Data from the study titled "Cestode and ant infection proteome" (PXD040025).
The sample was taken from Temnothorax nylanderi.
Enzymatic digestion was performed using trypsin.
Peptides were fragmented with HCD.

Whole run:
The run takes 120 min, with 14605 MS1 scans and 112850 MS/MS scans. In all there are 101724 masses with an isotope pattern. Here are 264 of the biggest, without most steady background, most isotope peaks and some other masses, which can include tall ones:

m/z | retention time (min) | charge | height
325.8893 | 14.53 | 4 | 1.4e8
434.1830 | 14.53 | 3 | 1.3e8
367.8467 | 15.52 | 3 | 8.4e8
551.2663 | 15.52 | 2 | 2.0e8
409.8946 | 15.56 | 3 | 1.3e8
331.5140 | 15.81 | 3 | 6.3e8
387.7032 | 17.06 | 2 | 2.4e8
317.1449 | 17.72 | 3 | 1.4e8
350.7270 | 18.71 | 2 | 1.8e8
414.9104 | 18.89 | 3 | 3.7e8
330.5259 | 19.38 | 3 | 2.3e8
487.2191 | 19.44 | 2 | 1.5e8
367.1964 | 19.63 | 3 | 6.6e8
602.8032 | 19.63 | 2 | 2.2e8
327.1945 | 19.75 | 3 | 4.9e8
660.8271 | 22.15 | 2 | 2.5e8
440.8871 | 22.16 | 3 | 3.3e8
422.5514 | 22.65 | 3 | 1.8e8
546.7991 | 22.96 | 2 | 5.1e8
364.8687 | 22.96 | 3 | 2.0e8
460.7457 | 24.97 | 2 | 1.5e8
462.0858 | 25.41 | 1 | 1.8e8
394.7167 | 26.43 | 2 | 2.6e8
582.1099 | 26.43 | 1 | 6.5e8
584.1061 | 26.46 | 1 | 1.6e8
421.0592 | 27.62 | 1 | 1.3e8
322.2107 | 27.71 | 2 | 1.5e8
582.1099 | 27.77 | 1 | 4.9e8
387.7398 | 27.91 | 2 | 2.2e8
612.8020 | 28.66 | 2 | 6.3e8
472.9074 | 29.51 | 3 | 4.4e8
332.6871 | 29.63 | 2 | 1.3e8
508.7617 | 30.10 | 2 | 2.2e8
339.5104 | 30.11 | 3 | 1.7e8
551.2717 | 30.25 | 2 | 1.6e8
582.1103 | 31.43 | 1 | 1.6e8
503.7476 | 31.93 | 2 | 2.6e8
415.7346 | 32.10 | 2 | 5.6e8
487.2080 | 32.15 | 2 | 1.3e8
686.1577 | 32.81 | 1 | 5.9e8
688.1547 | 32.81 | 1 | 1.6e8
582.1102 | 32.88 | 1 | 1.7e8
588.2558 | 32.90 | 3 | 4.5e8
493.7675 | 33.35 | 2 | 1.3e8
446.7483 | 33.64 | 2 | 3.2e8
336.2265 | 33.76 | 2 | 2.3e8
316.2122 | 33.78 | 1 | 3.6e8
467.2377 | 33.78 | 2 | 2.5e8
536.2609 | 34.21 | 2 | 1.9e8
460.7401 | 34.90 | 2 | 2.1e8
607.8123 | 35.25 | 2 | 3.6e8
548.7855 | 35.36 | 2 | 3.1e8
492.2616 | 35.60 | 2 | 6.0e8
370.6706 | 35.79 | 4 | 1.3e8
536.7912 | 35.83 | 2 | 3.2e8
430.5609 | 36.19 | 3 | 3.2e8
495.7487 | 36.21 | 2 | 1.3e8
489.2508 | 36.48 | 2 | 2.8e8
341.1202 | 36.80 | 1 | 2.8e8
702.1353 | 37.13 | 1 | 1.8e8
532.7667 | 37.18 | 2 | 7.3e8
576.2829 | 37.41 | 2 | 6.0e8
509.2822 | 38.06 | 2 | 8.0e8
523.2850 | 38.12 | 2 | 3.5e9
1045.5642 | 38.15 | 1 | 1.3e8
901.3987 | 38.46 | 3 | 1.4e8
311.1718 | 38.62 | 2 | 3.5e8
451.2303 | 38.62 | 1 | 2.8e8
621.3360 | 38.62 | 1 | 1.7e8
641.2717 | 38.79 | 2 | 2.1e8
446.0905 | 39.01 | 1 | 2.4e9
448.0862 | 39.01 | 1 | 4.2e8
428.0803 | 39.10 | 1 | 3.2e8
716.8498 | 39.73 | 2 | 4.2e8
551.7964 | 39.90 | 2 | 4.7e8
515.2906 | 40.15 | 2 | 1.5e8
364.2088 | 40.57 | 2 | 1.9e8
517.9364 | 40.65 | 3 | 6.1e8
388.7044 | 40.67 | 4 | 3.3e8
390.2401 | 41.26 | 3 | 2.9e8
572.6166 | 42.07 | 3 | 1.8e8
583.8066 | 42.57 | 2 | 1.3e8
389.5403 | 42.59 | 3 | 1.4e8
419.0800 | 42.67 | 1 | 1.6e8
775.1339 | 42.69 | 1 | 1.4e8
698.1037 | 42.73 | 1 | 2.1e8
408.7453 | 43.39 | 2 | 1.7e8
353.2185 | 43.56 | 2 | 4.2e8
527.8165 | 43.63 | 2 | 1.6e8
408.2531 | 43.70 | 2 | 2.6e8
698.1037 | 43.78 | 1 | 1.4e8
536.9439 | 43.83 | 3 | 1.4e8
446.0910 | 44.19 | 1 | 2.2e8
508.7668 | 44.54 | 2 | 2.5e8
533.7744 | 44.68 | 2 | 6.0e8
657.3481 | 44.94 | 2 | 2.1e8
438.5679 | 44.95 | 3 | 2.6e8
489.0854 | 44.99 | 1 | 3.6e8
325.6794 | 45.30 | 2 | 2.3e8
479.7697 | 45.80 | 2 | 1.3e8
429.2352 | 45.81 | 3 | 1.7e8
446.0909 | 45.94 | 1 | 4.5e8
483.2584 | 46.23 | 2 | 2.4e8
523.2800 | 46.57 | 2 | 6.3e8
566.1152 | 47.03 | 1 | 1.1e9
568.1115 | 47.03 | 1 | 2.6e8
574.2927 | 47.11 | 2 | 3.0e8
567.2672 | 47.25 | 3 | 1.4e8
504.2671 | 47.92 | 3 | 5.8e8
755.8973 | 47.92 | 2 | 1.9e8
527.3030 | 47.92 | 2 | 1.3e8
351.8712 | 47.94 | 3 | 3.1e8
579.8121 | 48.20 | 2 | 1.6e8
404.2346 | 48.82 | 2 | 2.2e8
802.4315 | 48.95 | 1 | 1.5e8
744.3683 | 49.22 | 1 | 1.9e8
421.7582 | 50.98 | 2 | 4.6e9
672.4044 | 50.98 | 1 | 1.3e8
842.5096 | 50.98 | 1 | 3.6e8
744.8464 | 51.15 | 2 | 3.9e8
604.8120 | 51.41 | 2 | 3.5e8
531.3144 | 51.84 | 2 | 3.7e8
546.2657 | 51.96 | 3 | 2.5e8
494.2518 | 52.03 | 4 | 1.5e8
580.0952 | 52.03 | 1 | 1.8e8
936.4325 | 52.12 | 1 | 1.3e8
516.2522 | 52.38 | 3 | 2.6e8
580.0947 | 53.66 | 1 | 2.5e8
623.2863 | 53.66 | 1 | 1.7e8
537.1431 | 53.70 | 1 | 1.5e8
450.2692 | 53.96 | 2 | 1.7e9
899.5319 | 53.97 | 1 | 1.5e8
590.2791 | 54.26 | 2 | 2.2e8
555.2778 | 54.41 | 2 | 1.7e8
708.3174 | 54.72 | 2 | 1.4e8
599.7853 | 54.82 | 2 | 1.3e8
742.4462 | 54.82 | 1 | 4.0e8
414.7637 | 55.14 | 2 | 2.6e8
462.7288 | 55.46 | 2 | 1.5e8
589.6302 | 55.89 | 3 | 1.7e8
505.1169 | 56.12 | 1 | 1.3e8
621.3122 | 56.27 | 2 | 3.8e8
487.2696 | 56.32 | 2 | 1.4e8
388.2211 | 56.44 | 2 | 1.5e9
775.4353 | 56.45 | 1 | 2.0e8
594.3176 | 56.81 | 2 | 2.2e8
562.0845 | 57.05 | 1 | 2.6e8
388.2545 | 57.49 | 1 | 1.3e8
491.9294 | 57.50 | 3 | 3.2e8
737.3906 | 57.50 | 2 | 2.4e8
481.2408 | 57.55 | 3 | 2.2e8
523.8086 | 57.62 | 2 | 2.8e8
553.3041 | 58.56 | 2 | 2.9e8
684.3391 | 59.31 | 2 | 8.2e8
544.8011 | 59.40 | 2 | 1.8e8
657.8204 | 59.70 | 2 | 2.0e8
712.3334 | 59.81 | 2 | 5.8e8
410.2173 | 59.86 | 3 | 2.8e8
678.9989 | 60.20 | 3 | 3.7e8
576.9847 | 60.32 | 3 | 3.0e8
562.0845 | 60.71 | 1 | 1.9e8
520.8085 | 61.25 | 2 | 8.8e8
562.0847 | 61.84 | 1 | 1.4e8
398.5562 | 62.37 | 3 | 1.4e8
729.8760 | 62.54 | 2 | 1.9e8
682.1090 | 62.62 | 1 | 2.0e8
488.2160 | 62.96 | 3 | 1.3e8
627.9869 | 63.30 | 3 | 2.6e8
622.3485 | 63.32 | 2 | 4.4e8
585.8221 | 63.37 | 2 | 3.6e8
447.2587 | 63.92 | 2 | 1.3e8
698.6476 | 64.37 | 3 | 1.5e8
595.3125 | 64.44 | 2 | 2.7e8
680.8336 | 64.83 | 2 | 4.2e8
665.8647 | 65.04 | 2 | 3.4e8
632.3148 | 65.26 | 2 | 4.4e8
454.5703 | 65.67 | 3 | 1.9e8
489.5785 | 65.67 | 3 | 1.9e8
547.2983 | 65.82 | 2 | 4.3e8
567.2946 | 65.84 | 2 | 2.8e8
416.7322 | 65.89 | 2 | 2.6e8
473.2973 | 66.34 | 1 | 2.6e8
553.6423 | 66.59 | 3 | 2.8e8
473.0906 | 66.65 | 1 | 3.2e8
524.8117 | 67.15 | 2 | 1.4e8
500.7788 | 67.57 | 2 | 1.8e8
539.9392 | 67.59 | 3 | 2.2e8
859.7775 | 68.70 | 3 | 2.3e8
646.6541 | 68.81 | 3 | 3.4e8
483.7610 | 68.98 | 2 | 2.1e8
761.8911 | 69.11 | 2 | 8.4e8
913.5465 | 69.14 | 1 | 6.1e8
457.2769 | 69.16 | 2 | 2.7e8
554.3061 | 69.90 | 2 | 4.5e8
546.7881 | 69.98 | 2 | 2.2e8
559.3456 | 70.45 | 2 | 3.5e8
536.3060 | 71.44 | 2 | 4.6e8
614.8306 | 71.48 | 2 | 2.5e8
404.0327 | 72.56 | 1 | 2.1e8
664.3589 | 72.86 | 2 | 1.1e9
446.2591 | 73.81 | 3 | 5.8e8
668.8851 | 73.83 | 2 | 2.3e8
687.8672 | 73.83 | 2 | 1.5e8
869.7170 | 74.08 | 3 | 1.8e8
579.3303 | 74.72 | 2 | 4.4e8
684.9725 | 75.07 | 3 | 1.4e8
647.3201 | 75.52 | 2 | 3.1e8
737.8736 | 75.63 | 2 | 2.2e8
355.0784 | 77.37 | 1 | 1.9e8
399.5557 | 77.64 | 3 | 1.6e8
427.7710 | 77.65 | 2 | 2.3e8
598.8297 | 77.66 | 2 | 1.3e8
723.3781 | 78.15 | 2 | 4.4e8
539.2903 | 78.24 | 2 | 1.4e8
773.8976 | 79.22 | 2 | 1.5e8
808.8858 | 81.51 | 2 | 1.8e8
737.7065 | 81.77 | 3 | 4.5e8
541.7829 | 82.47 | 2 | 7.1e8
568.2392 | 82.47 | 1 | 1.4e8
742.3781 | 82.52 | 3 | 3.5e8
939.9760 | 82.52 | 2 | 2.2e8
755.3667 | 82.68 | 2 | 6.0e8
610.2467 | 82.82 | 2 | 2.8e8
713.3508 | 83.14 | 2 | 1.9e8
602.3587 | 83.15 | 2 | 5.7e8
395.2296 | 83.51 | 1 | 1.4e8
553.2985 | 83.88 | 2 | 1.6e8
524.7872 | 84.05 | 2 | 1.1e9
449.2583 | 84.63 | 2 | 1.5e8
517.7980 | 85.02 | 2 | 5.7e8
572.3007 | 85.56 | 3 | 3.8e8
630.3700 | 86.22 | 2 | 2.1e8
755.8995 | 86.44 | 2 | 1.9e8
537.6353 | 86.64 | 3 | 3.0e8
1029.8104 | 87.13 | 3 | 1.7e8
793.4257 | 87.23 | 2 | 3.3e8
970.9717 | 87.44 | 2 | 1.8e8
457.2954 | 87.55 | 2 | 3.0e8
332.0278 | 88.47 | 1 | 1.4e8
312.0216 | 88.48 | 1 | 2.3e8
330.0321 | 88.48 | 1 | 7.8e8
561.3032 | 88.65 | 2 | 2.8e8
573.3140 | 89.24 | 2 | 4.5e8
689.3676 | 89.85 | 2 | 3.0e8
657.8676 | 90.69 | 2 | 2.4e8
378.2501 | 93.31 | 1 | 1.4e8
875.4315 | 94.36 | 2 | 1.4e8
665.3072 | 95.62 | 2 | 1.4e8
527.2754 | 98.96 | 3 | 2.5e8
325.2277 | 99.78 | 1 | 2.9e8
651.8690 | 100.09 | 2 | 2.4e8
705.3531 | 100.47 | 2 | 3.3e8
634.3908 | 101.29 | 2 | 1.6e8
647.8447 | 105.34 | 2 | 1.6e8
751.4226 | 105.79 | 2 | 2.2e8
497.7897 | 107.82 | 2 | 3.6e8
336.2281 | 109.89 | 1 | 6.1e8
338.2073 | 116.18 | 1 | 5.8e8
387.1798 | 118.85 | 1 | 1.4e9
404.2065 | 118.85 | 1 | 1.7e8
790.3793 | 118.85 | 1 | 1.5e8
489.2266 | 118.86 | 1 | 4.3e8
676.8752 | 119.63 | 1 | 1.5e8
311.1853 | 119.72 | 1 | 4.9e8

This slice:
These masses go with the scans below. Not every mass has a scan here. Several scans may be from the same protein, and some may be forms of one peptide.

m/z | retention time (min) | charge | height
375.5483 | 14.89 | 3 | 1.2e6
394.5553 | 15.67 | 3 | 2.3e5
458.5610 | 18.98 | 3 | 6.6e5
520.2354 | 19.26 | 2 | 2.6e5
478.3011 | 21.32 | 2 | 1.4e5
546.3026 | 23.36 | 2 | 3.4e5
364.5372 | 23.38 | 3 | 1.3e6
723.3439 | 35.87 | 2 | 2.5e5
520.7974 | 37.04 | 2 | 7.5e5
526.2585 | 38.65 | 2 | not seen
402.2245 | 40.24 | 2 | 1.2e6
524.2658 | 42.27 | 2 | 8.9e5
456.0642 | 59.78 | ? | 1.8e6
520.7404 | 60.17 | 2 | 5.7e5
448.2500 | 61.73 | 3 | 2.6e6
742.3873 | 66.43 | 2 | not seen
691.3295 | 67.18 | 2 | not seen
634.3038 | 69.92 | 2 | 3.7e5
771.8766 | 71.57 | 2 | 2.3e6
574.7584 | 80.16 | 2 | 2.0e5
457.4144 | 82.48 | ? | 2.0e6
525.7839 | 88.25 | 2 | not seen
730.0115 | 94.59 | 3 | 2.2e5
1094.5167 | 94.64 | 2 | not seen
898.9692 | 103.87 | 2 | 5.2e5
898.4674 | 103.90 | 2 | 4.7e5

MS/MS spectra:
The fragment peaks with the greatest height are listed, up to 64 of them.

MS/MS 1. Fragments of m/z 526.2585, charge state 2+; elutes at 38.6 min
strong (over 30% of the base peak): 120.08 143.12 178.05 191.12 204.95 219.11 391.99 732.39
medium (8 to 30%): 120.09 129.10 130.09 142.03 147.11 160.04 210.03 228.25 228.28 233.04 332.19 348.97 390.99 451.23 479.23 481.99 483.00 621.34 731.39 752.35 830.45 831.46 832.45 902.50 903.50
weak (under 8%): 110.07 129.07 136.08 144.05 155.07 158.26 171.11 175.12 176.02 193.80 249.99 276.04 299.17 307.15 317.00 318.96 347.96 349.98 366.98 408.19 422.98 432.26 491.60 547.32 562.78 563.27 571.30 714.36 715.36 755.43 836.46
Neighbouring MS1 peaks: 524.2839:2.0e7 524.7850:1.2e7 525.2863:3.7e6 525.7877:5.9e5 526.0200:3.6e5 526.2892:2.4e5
Proposed peptide: GLQC[Carbamidomethyl]IATC[Carbamidomethyl]K via the M+1 peak
How sure: highly likely, 90%
From: Sushi, von Willebrand factor type A, EGF and pentraxin domain-containing protein 1 isoform X1 (LOC112454454, A0A6J1PPI3, Temnothorax curvispinosus)
Peaks accounted for: 147.11 = y1, 307.15 = y2, 408.19 = y3, 479.23 = y4, 752.35 = y6, 171.11 = b2, 299.17 = b3, 129.10 = y1-18, 130.09 = y1-17, 143.12 = a2

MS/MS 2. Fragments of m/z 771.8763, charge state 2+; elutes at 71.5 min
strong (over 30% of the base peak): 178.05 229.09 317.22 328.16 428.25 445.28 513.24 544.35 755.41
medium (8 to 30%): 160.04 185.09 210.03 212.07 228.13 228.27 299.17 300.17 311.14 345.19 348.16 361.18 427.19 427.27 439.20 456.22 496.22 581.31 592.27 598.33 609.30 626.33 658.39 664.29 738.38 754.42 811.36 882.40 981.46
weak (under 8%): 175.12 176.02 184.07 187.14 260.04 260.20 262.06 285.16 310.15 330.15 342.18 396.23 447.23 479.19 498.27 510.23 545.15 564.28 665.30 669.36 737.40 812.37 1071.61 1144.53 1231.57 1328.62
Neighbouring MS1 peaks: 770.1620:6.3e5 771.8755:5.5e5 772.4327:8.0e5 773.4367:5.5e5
Proposed peptide: ITPSYVAFTSDGER
How sure: highly likely, 90%
From: Endoplasmic reticulum chaperone BiP (LOC112467208, A0A6J1R9W4, Temnothorax curvispinosus)
Peaks accounted for: 175.12 = y1, 361.18 = y3, 664.29 = y6, 811.36 = y7, 882.40 = y8, 981.46 = y9, 1144.53 = y10, 1231.57 = y11, 1328.62 = y12, 187.14 = a2

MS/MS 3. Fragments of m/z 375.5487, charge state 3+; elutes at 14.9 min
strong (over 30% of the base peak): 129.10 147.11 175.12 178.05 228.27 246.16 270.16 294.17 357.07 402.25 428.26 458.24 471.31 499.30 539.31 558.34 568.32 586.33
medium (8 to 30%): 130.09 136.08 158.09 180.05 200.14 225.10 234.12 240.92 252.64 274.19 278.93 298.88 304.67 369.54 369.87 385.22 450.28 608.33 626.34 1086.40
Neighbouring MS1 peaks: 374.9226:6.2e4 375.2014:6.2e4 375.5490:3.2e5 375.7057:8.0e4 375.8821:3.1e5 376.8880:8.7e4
Proposed peptide: RALSASHQVR
How sure: almost certain, 99%
From: Endoplasmic reticulum chaperone BiP (LOC112467208, A0A6J1R9W4, Temnothorax curvispinosus)
Peaks accounted for: 175.12 = y1, 274.19 = y2, 402.25 = y3, 539.31 = y4, 270.16 = y4^2+, 626.34 = y5, 428.26 = b4, 499.30 = b5, 586.33 = b6, 158.09 = y1-17, 385.22 = y3-17, 608.33 = y5-18, 304.67 = y5-18^2+, 568.32 = b6-18, 471.31 = a5, 558.34 = a6, 369.54 = parent-18^3+, 369.87 = parent-17^3+, 225.10 = internal SH

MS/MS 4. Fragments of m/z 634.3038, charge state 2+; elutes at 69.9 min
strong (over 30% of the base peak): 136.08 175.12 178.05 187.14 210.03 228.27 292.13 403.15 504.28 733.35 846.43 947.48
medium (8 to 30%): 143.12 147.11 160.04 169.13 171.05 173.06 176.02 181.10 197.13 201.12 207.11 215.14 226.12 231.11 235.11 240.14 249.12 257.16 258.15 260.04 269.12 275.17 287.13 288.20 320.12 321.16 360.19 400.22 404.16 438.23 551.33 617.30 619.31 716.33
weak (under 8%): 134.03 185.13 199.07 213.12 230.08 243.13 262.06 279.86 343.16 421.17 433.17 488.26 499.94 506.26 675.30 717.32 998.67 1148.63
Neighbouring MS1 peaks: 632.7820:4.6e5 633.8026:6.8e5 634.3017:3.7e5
Proposed peptide: DGFTINDSEIR via the M+1 peak
How sure: almost certain, 99%
From: NSFL1 cofactor p47 isoform X1 (LOC112462026, A0A6J1QQP5, Temnothorax curvispinosus)
Peaks accounted for: 175.12 = y1, 288.20 = y2, 504.28 = y4, 619.31 = y5, 733.35 = y6, 846.43 = y7, 947.48 = y8, 173.06 = b2, 320.12 = b3, 421.17 = b4, 400.22 = y3-17, 716.33 = y6-17, 292.13 = a3

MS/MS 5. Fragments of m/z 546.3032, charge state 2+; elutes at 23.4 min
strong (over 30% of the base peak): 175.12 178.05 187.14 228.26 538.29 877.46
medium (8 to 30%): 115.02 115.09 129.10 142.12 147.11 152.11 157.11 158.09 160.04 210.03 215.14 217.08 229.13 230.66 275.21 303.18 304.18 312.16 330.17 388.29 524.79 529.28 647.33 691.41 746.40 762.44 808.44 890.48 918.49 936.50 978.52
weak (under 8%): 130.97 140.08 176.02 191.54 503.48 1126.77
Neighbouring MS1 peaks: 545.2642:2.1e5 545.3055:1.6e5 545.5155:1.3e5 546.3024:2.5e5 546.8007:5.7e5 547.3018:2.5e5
Proposed peptide: LTDASTDLKK
How sure: almost certain, 99%
From: Citrate synthase (LOC112460576, A0A6J1QFG6, Temnothorax curvispinosus)
Peaks accounted for: 147.11 = y1, 275.21 = y2, 388.29 = y3, 691.41 = y6, 762.44 = y7, 877.46 = y8, 978.52 = y9, 215.14 = b2, 330.17 = b3, 129.10 = y1-18, 312.16 = b3-18, 187.14 = a2

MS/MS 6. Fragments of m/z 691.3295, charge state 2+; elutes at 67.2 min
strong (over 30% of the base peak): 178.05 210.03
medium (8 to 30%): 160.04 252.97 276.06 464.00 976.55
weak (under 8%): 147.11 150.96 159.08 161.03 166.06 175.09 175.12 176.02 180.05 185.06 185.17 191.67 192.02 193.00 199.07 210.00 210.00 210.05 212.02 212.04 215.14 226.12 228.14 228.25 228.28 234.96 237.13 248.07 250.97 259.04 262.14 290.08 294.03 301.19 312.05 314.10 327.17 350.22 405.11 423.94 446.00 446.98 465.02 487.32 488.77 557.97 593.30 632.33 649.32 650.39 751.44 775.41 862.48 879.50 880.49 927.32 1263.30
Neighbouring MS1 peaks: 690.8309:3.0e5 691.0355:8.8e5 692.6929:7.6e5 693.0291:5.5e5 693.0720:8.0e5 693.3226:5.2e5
Proposed peptide: DC[Carbamidomethyl]EPQTYGLGLK via the M+1 peak
How sure: highly likely, 90%
From: Electron transfer flavoprotein-ubiquinone oxidoreductase (LOC112459411, A0A6J1QAA7, Temnothorax curvispinosus)
Peaks accounted for: 147.11 = y1, 487.32 = y5, 650.39 = y6, 751.44 = y7, 879.50 = y8, 976.55 = y9, 488.77 = y9^2+, 276.06 = b2, 405.11 = b3, 248.07 = a2

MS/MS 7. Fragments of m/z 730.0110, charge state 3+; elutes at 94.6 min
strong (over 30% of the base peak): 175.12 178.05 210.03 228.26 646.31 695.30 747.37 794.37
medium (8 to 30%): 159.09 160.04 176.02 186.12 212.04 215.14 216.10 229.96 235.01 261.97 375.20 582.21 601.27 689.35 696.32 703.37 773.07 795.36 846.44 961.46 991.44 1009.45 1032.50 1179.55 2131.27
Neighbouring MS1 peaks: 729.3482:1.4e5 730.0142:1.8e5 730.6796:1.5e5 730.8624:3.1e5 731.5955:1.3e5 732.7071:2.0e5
Proposed peptide: [Acetyl]-ASHDELVSQFADVTGVDAER
How sure: almost certain, 99%
From: NSFL1 cofactor p47 isoform X1 (LOC112462026, A0A6J1QQP5, Temnothorax curvispinosus)
Peaks accounted for: 175.12 = y1, 375.20 = y3, 646.31 = y6, 747.37 = y7, 846.44 = y8, 961.46 = y9, 1032.50 = y10, 1179.55 = y11, 582.21 = b5, 695.30 = b6, 794.37 = b7, 1009.45 = b9, 991.44 = b9-18, 216.10 = internal SQ

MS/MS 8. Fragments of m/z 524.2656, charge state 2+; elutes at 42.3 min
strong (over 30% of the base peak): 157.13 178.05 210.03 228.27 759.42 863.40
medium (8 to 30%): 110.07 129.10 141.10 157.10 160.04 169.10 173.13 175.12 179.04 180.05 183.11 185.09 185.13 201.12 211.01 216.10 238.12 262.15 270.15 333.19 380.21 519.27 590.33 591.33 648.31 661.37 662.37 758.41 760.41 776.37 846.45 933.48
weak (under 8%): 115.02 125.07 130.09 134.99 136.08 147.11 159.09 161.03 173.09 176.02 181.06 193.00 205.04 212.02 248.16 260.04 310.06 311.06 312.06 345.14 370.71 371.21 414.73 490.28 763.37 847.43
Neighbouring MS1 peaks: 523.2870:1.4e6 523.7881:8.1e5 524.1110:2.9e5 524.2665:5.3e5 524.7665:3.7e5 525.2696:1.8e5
Proposed peptide: AISQEWASR
How sure: almost certain, 99%
From: Citrate synthase (LOC112460576, A0A6J1QFG6, Temnothorax curvispinosus)
Peaks accounted for: 175.12 = y1, 262.15 = y2, 333.19 = y3, 519.27 = y4, 648.31 = y5, 776.37 = y6, 863.40 = y7, 185.13 = b2, 157.13 = a2, 345.14 = internal SQE, 159.09 = imm. W

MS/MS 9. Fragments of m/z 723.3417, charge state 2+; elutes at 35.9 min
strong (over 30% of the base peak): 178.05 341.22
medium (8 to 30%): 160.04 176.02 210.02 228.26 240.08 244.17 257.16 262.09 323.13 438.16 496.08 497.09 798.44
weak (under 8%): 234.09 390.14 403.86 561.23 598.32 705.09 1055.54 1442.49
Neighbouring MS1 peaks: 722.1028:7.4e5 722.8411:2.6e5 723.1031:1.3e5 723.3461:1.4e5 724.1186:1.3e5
Proposed peptide: TC[Carbamidomethyl]QEQSLAADPPK via the M+1 peak
How sure: almost certain, 99%
From: NSFL1 cofactor p47 isoform X1 (LOC112462026, A0A6J1QQP5, Temnothorax curvispinosus)
Peaks accounted for: 244.17 = y2, 341.22 = y3, 598.32 = y6, 798.44 = y8, 1055.54 = y10, 262.09 = b2, 234.09 = a2

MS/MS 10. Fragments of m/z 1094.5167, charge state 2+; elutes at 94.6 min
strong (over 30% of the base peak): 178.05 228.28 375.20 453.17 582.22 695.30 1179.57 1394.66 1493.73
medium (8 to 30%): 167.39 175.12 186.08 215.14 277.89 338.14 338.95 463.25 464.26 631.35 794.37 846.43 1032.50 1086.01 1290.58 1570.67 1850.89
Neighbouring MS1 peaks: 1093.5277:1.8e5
Same neutral mass as scan 7, at another charge and at about the same time. Shared peaks include that scan's b5, b6, b7, y1, y3, y8, y10 and y11.
Proposed peptide: [Acetyl]-ASHDELVSQFADVTGVDAER
How sure: almost certain, 99%
From: NSFL1 cofactor p47 isoform X1 (LOC112462026, A0A6J1QQP5, Temnothorax curvispinosus)
Peaks accounted for: 175.12 = y1, 375.20 = y3, 846.43 = y8, 1032.50 = y10, 1179.57 = y11, 1394.66 = y13, 1493.73 = y14, 1850.89 = y17, 338.14 = b3, 453.17 = b4, 582.22 = b5, 695.30 = b6, 794.37 = b7, 1290.58 = y12-17, 1086.01 = parent-17^2+

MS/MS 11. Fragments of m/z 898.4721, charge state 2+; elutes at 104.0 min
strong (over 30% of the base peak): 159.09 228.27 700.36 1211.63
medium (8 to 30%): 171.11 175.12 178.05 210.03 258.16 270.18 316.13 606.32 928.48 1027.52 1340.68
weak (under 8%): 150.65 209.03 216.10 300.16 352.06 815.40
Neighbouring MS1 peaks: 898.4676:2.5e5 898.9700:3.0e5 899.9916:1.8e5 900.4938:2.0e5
Proposed peptide: GLVWEPSVLDPEEGIR
How sure: highly likely, 90%
From: Citrate synthase (LOC112460576, A0A6J1QFG6, Temnothorax curvispinosus)
Peaks accounted for: 175.12 = y1, 700.36 = y6, 815.40 = y7, 928.48 = y8, 1027.52 = y9, 1211.63 = y11, 606.32 = y11^2+, 1340.68 = y12, 171.11 = b2, 270.18 = b3, 300.16 = internal EGI, 316.13 = internal WE, 159.09 = imm. W

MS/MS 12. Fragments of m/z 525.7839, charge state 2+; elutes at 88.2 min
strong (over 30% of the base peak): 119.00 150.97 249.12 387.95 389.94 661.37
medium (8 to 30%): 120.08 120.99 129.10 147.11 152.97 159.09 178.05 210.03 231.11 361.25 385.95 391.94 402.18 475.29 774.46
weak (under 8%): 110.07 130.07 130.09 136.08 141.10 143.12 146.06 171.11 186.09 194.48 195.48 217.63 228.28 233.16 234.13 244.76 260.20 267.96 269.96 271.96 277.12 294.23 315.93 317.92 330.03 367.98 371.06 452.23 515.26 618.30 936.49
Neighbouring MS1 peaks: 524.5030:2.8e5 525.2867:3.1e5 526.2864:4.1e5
Proposed peptide: EFIWNTLK
How sure: almost certain, 99%
From: Citrate synthase (LOC112460576, A0A6J1QFG6, Temnothorax curvispinosus)
Peaks accounted for: 147.11 = y1, 260.20 = y2, 361.25 = y3, 475.29 = y4, 661.37 = y5, 774.46 = y6, 277.12 = b2, 129.10 = y1-18, 130.09 = y1-17, 249.12 = a2, 402.18 = internal WNT, 515.26 = internal IWNT, 120.08 = imm. F, 159.09 = imm. W

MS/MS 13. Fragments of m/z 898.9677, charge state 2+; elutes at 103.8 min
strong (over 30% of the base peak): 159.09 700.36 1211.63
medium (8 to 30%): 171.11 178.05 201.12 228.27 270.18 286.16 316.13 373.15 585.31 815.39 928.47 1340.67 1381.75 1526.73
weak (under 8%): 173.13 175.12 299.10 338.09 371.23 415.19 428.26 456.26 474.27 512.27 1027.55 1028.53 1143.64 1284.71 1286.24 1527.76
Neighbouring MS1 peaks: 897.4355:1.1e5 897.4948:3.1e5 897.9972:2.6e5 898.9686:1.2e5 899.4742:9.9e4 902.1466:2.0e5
Proposed peptide: GLVWEPSVLDPEEGIR via the M+1 peak
How sure: almost certain, 99%
From: Citrate synthase (LOC112460576, A0A6J1QFG6, Temnothorax curvispinosus)
Peaks accounted for: 175.12 = y1, 474.27 = y4, 700.36 = y6, 815.39 = y7, 928.47 = y8, 1027.55 = y9, 1211.63 = y11, 1340.67 = y12, 1526.73 = y13, 171.11 = b2, 270.18 = b3, 456.26 = b4, 585.31 = b5, 428.26 = a4, 286.16 = internal VW, 316.13 = internal WE, 512.27 = internal PSVLD, 159.09 = imm. W

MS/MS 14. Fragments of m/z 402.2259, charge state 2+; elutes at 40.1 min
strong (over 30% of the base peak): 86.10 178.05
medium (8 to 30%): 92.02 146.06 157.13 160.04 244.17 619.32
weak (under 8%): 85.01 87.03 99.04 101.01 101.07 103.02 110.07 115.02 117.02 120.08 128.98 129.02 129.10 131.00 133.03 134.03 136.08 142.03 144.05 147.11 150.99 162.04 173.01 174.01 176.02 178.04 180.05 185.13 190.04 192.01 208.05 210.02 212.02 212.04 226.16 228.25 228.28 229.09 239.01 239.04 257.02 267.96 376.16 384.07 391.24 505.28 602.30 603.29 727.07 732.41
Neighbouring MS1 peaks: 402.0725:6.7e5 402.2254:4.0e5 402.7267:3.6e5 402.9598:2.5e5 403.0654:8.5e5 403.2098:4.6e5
Proposed peptide: ALNNFPK
How sure: almost certain, 99%
From: Citrate synthase (LOC112460576, A0A6J1QFG6, Temnothorax curvispinosus)
Peaks accounted for: 147.11 = y1, 244.17 = y2, 391.24 = y3, 505.28 = y4, 619.32 = y5, 732.41 = y6, 185.13 = b2, 129.10 = y1-18, 226.16 = y2-18, 602.30 = y5-17, 157.13 = a2, 376.16 = internal NNF, 86.10 = imm. L/I, 120.08 = imm. F

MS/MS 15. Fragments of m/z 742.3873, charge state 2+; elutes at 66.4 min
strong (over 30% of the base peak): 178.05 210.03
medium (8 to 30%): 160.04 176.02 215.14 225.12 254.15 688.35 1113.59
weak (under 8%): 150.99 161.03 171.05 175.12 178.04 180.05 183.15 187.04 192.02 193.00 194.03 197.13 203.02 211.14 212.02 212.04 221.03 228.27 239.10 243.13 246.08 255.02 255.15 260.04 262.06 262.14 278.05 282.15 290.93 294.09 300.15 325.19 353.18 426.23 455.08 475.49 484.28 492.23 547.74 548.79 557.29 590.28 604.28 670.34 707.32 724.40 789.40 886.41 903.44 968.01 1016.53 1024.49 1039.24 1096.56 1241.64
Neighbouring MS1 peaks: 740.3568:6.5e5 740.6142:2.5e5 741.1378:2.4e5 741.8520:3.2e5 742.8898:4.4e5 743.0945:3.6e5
Proposed peptide: ELGAPLNTPVTEDK
How sure: almost certain, 99%
From: Electron transfer flavoprotein-ubiquinone oxidoreductase (LOC112459411, A0A6J1QAA7, Temnothorax curvispinosus)
Peaks accounted for: 262.14 = y2, 492.23 = y4, 688.35 = y6, 789.40 = y7, 903.44 = y8, 1016.53 = y9, 1113.59 = y10, 557.29 = y10^2+, 1241.64 = y12, 243.13 = b2, 300.15 = b3, 670.34 = y6-18, 886.41 = y8-17, 1096.56 = y10-17, 548.79 = y10-17^2+, 225.12 = b2-18, 282.15 = b3-18, 353.18 = b4-18, 215.14 = a2, 325.19 = internal PLN, 426.23 = internal PLNT

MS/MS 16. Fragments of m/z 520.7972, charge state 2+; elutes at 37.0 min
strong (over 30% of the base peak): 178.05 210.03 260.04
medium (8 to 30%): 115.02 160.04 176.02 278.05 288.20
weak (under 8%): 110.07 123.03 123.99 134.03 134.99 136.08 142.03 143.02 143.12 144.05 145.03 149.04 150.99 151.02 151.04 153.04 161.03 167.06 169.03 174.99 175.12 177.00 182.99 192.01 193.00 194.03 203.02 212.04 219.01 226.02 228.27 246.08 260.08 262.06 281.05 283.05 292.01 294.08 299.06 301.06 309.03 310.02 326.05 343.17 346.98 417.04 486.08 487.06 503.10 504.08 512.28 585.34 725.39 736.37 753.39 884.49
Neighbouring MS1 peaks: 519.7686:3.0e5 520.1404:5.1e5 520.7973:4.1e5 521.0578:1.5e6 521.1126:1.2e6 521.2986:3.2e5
Proposed peptide: RGEIPAEIR
How sure: highly likely, 90%
From: NSFL1 cofactor p47 isoform X1 (LOC112462026, A0A6J1QQP5, Temnothorax curvispinosus)
Peaks accounted for: 175.12 = y1, 288.20 = y2, 585.34 = y5, 884.49 = y8, 343.17 = b3, 753.39 = b7, 736.37 = b7-17, 512.28 = parent-17^2+

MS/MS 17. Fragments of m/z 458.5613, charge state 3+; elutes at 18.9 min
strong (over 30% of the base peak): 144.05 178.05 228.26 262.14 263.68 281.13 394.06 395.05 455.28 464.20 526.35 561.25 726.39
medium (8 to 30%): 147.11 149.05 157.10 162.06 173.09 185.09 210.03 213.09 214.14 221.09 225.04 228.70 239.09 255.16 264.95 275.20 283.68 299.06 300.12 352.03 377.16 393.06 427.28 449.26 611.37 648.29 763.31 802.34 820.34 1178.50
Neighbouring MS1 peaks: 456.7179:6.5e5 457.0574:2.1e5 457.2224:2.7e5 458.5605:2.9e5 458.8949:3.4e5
Proposed peptide: LRGQVGDSPSDDK
How sure: almost certain, 99%
From: Citrate synthase (LOC112460576, A0A6J1QFG6, Temnothorax curvispinosus)
Peaks accounted for: 147.11 = y1, 262.14 = y2, 377.16 = y3, 464.20 = y4, 561.25 = y5, 281.13 = y5^2+, 648.29 = y6, 763.31 = y7, 820.34 = y8, 455.28 = b4, 611.37 = b6, 726.39 = b7, 802.34 = y8-18, 427.28 = a4, 157.10 = internal VG, 185.09 = internal SP

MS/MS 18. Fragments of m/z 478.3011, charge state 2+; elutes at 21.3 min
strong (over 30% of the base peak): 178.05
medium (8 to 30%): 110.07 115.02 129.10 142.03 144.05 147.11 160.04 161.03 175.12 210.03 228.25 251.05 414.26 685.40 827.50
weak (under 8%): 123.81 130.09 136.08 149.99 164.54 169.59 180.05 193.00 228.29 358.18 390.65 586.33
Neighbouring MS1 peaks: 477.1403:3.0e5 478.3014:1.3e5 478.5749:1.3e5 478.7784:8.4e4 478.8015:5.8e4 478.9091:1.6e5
Proposed peptide: unidentified

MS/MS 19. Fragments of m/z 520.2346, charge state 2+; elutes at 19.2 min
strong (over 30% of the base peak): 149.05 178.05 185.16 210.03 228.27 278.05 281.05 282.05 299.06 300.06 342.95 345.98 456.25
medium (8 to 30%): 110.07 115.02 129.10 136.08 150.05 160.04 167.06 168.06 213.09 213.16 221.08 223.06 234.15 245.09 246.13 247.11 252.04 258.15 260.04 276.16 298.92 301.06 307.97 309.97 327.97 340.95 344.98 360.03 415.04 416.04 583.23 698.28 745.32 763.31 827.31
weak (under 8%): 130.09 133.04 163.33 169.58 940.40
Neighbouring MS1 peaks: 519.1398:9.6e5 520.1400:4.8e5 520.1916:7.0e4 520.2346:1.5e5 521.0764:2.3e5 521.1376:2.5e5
Proposed peptide: VLEDSDM[Oxidation]SK
How sure: highly likely, 90%
From: Endoplasmic reticulum chaperone BiP (LOC112467208, A0A6J1R9W4, Temnothorax curvispinosus)
Peaks accounted for: 234.15 = y2, 583.23 = y5, 698.28 = y6, 827.31 = y7, 940.40 = y8, 213.16 = b2, 129.10 = y1-18, 130.09 = y1-17, 763.31 = y7-64, 185.16 = a2

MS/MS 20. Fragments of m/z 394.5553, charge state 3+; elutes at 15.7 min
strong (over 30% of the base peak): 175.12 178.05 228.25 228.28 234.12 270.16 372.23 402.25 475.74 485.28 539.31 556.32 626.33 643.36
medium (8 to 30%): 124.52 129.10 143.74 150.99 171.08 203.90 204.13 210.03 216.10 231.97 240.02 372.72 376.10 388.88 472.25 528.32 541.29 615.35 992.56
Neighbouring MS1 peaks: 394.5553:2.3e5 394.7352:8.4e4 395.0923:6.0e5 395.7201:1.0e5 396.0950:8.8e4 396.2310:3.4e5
Against scan 3, this peptide measures about 57.02 Da heavier. Recurring here: scan 3's y1, y3, y4, y4^2+ and y5. Moved by the same mass: that scan's b4 to 485.28, b5 to 556.32, b6 to 643.36.
Proposed peptide: [Carbamidomethyl]-RALSASHQVR
How sure: about even, 55%
Alternative assignments: none of these, about even, 45%
From: Endoplasmic reticulum chaperone BiP (LOC112467208, A0A6J1R9W4, Temnothorax curvispinosus), if the peptide is right
Peaks accounted for: 175.12 = y1, 402.25 = y3, 539.31 = y4, 270.16 = y4^2+, 626.33 = y5, 485.28 = b4, 556.32 = b5, 643.36 = b6, 388.88 = parent-17^3+

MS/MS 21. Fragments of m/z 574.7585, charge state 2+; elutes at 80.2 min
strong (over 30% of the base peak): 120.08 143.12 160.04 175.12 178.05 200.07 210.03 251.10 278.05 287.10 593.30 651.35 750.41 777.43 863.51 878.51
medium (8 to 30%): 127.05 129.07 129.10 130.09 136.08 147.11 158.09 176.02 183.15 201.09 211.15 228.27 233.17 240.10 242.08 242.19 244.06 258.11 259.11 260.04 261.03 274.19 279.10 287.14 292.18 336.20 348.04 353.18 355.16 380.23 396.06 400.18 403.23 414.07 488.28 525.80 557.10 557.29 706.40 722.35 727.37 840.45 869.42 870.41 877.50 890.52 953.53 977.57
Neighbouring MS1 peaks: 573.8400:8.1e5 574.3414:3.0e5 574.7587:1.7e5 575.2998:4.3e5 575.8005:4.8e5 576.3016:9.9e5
Proposed peptide: DYFFGDEVR via the M+1 peak
How sure: more likely than not, 75%
Alternative assignments: none of these, less likely, 25%
From: Sushi, von Willebrand factor type A, EGF and pentraxin domain-containing protein 1 isoform X1 (LOC112454454, A0A6J1PPI3, Temnothorax curvispinosus), if the peptide is right
Peaks accounted for: 175.12 = y1, 274.19 = y2, 403.23 = y3, 722.35 = y6, 869.42 = y7, 279.10 = b2, 158.09 = y1-17, 251.10 = a2, 120.08 = imm. F, 136.08 = imm. Y

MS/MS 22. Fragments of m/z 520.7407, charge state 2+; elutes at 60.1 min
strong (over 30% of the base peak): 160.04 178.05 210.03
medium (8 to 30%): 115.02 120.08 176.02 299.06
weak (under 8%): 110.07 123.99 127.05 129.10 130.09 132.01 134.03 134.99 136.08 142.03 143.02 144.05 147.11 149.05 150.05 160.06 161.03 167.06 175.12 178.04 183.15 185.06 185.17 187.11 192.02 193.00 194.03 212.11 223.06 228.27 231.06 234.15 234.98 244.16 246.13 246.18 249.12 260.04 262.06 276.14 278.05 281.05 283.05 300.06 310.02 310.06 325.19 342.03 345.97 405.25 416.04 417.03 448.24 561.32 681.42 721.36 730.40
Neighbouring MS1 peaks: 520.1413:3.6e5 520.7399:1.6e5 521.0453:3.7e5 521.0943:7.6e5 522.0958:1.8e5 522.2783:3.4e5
Proposed peptide: unassigned

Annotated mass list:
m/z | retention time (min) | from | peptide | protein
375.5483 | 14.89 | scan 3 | RALSASHQVR | Endoplasmic reticulum chaperone BiP (A0A6J1R9W4)
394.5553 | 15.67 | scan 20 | [Carbamidomethyl]-RALSASHQVR (uncertain) | Endoplasmic reticulum chaperone BiP (A0A6J1R9W4), if the peptide is right
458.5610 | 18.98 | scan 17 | LRGQVGDSPSDDK | Citrate synthase (A0A6J1QFG6)
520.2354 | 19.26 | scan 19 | VLEDSDM[Oxidation]SK | Endoplasmic reticulum chaperone BiP (A0A6J1R9W4)
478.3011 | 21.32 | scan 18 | unlabelled | -
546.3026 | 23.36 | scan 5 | LTDASTDLKK | Citrate synthase (A0A6J1QFG6)
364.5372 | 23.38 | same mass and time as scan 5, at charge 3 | LTDASTDLKK | Citrate synthase (A0A6J1QFG6)
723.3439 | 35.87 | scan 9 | TC[Carbamidomethyl]QEQSLAADPPK via the M+1 peak | NSFL1 cofactor p47 isoform X1 (A0A6J1QQP5)
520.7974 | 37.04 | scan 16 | RGEIPAEIR | NSFL1 cofactor p47 isoform X1 (A0A6J1QQP5)
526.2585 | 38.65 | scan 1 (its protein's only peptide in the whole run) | GLQC[Carbamidomethyl]IATC[Carbamidomethyl]K via the M+1 peak | Sushi, von Willebrand factor type A, EGF and pentraxin domain-containing protein 1 isoform X1 (A0A6J1PPI3) (rests on one peptide)
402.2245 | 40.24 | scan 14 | ALNNFPK | Citrate synthase (A0A6J1QFG6)
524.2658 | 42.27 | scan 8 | AISQEWASR | Citrate synthase (A0A6J1QFG6)
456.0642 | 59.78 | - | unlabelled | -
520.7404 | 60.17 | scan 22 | unlabelled | -
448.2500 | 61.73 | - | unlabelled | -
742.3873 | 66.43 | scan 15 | ELGAPLNTPVTEDK | Electron transfer flavoprotein-ubiquinone oxidoreductase (A0A6J1QAA7)
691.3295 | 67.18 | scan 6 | DC[Carbamidomethyl]EPQTYGLGLK via the M+1 peak | Electron transfer flavoprotein-ubiquinone oxidoreductase (A0A6J1QAA7)
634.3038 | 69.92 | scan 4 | DGFTINDSEIR via the M+1 peak | NSFL1 cofactor p47 isoform X1 (A0A6J1QQP5)
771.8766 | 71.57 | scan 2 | ITPSYVAFTSDGER | Endoplasmic reticulum chaperone BiP (A0A6J1R9W4)
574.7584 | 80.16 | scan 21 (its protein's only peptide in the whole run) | DYFFGDEVR via the M+1 peak (uncertain) | Sushi, von Willebrand factor type A, EGF and pentraxin domain-containing protein 1 isoform X1 (A0A6J1PPI3), if the peptide is right (rests on one peptide)
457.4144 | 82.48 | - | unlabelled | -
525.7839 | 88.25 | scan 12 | EFIWNTLK | Citrate synthase (A0A6J1QFG6)
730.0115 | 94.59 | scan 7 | [Acetyl]-ASHDELVSQFADVTGVDAER | NSFL1 cofactor p47 isoform X1 (A0A6J1QQP5)
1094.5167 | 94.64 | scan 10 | [Acetyl]-ASHDELVSQFADVTGVDAER | NSFL1 cofactor p47 isoform X1 (A0A6J1QQP5)
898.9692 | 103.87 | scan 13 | GLVWEPSVLDPEEGIR via the M+1 peak | Citrate synthase (A0A6J1QFG6)
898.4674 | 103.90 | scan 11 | GLVWEPSVLDPEEGIR | Citrate synthase (A0A6J1QFG6)

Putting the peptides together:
- Scans 2, 3 and 19: 3 peptides of Endoplasmic reticulum chaperone BiP (LOC112467208, A0A6J1R9W4, Temnothorax curvispinosus). These scans cover residues 66-79, 301-310 and 349-357 of its 660 residues. Scan 20 may belong here too.
- Scans 4, 7, 9, 10 and 16: 4 peptides of NSFL1 cofactor p47 isoform X1 (LOC112462026, A0A6J1QQP5, Temnothorax curvispinosus). These scans cover residues 2-21, 140-152, 200-210 and 226-234 of its 383 residues.
- Scans 5, 8, 11, 12, 13, 14 and 17: 6 peptides of Citrate synthase (LOC112460576, A0A6J1QFG6, Temnothorax curvispinosus). These scans cover residues 26-35, 77-92, 136-144, 154-160, 315-327 and 330-337 of its 463 residues.
- Scans 6 and 15: 2 peptides of Electron transfer flavoprotein-ubiquinone oxidoreductase (LOC112459411, A0A6J1QAA7, Temnothorax curvispinosus). These scans cover residues 123-136 and 255-266 of its 607 residues.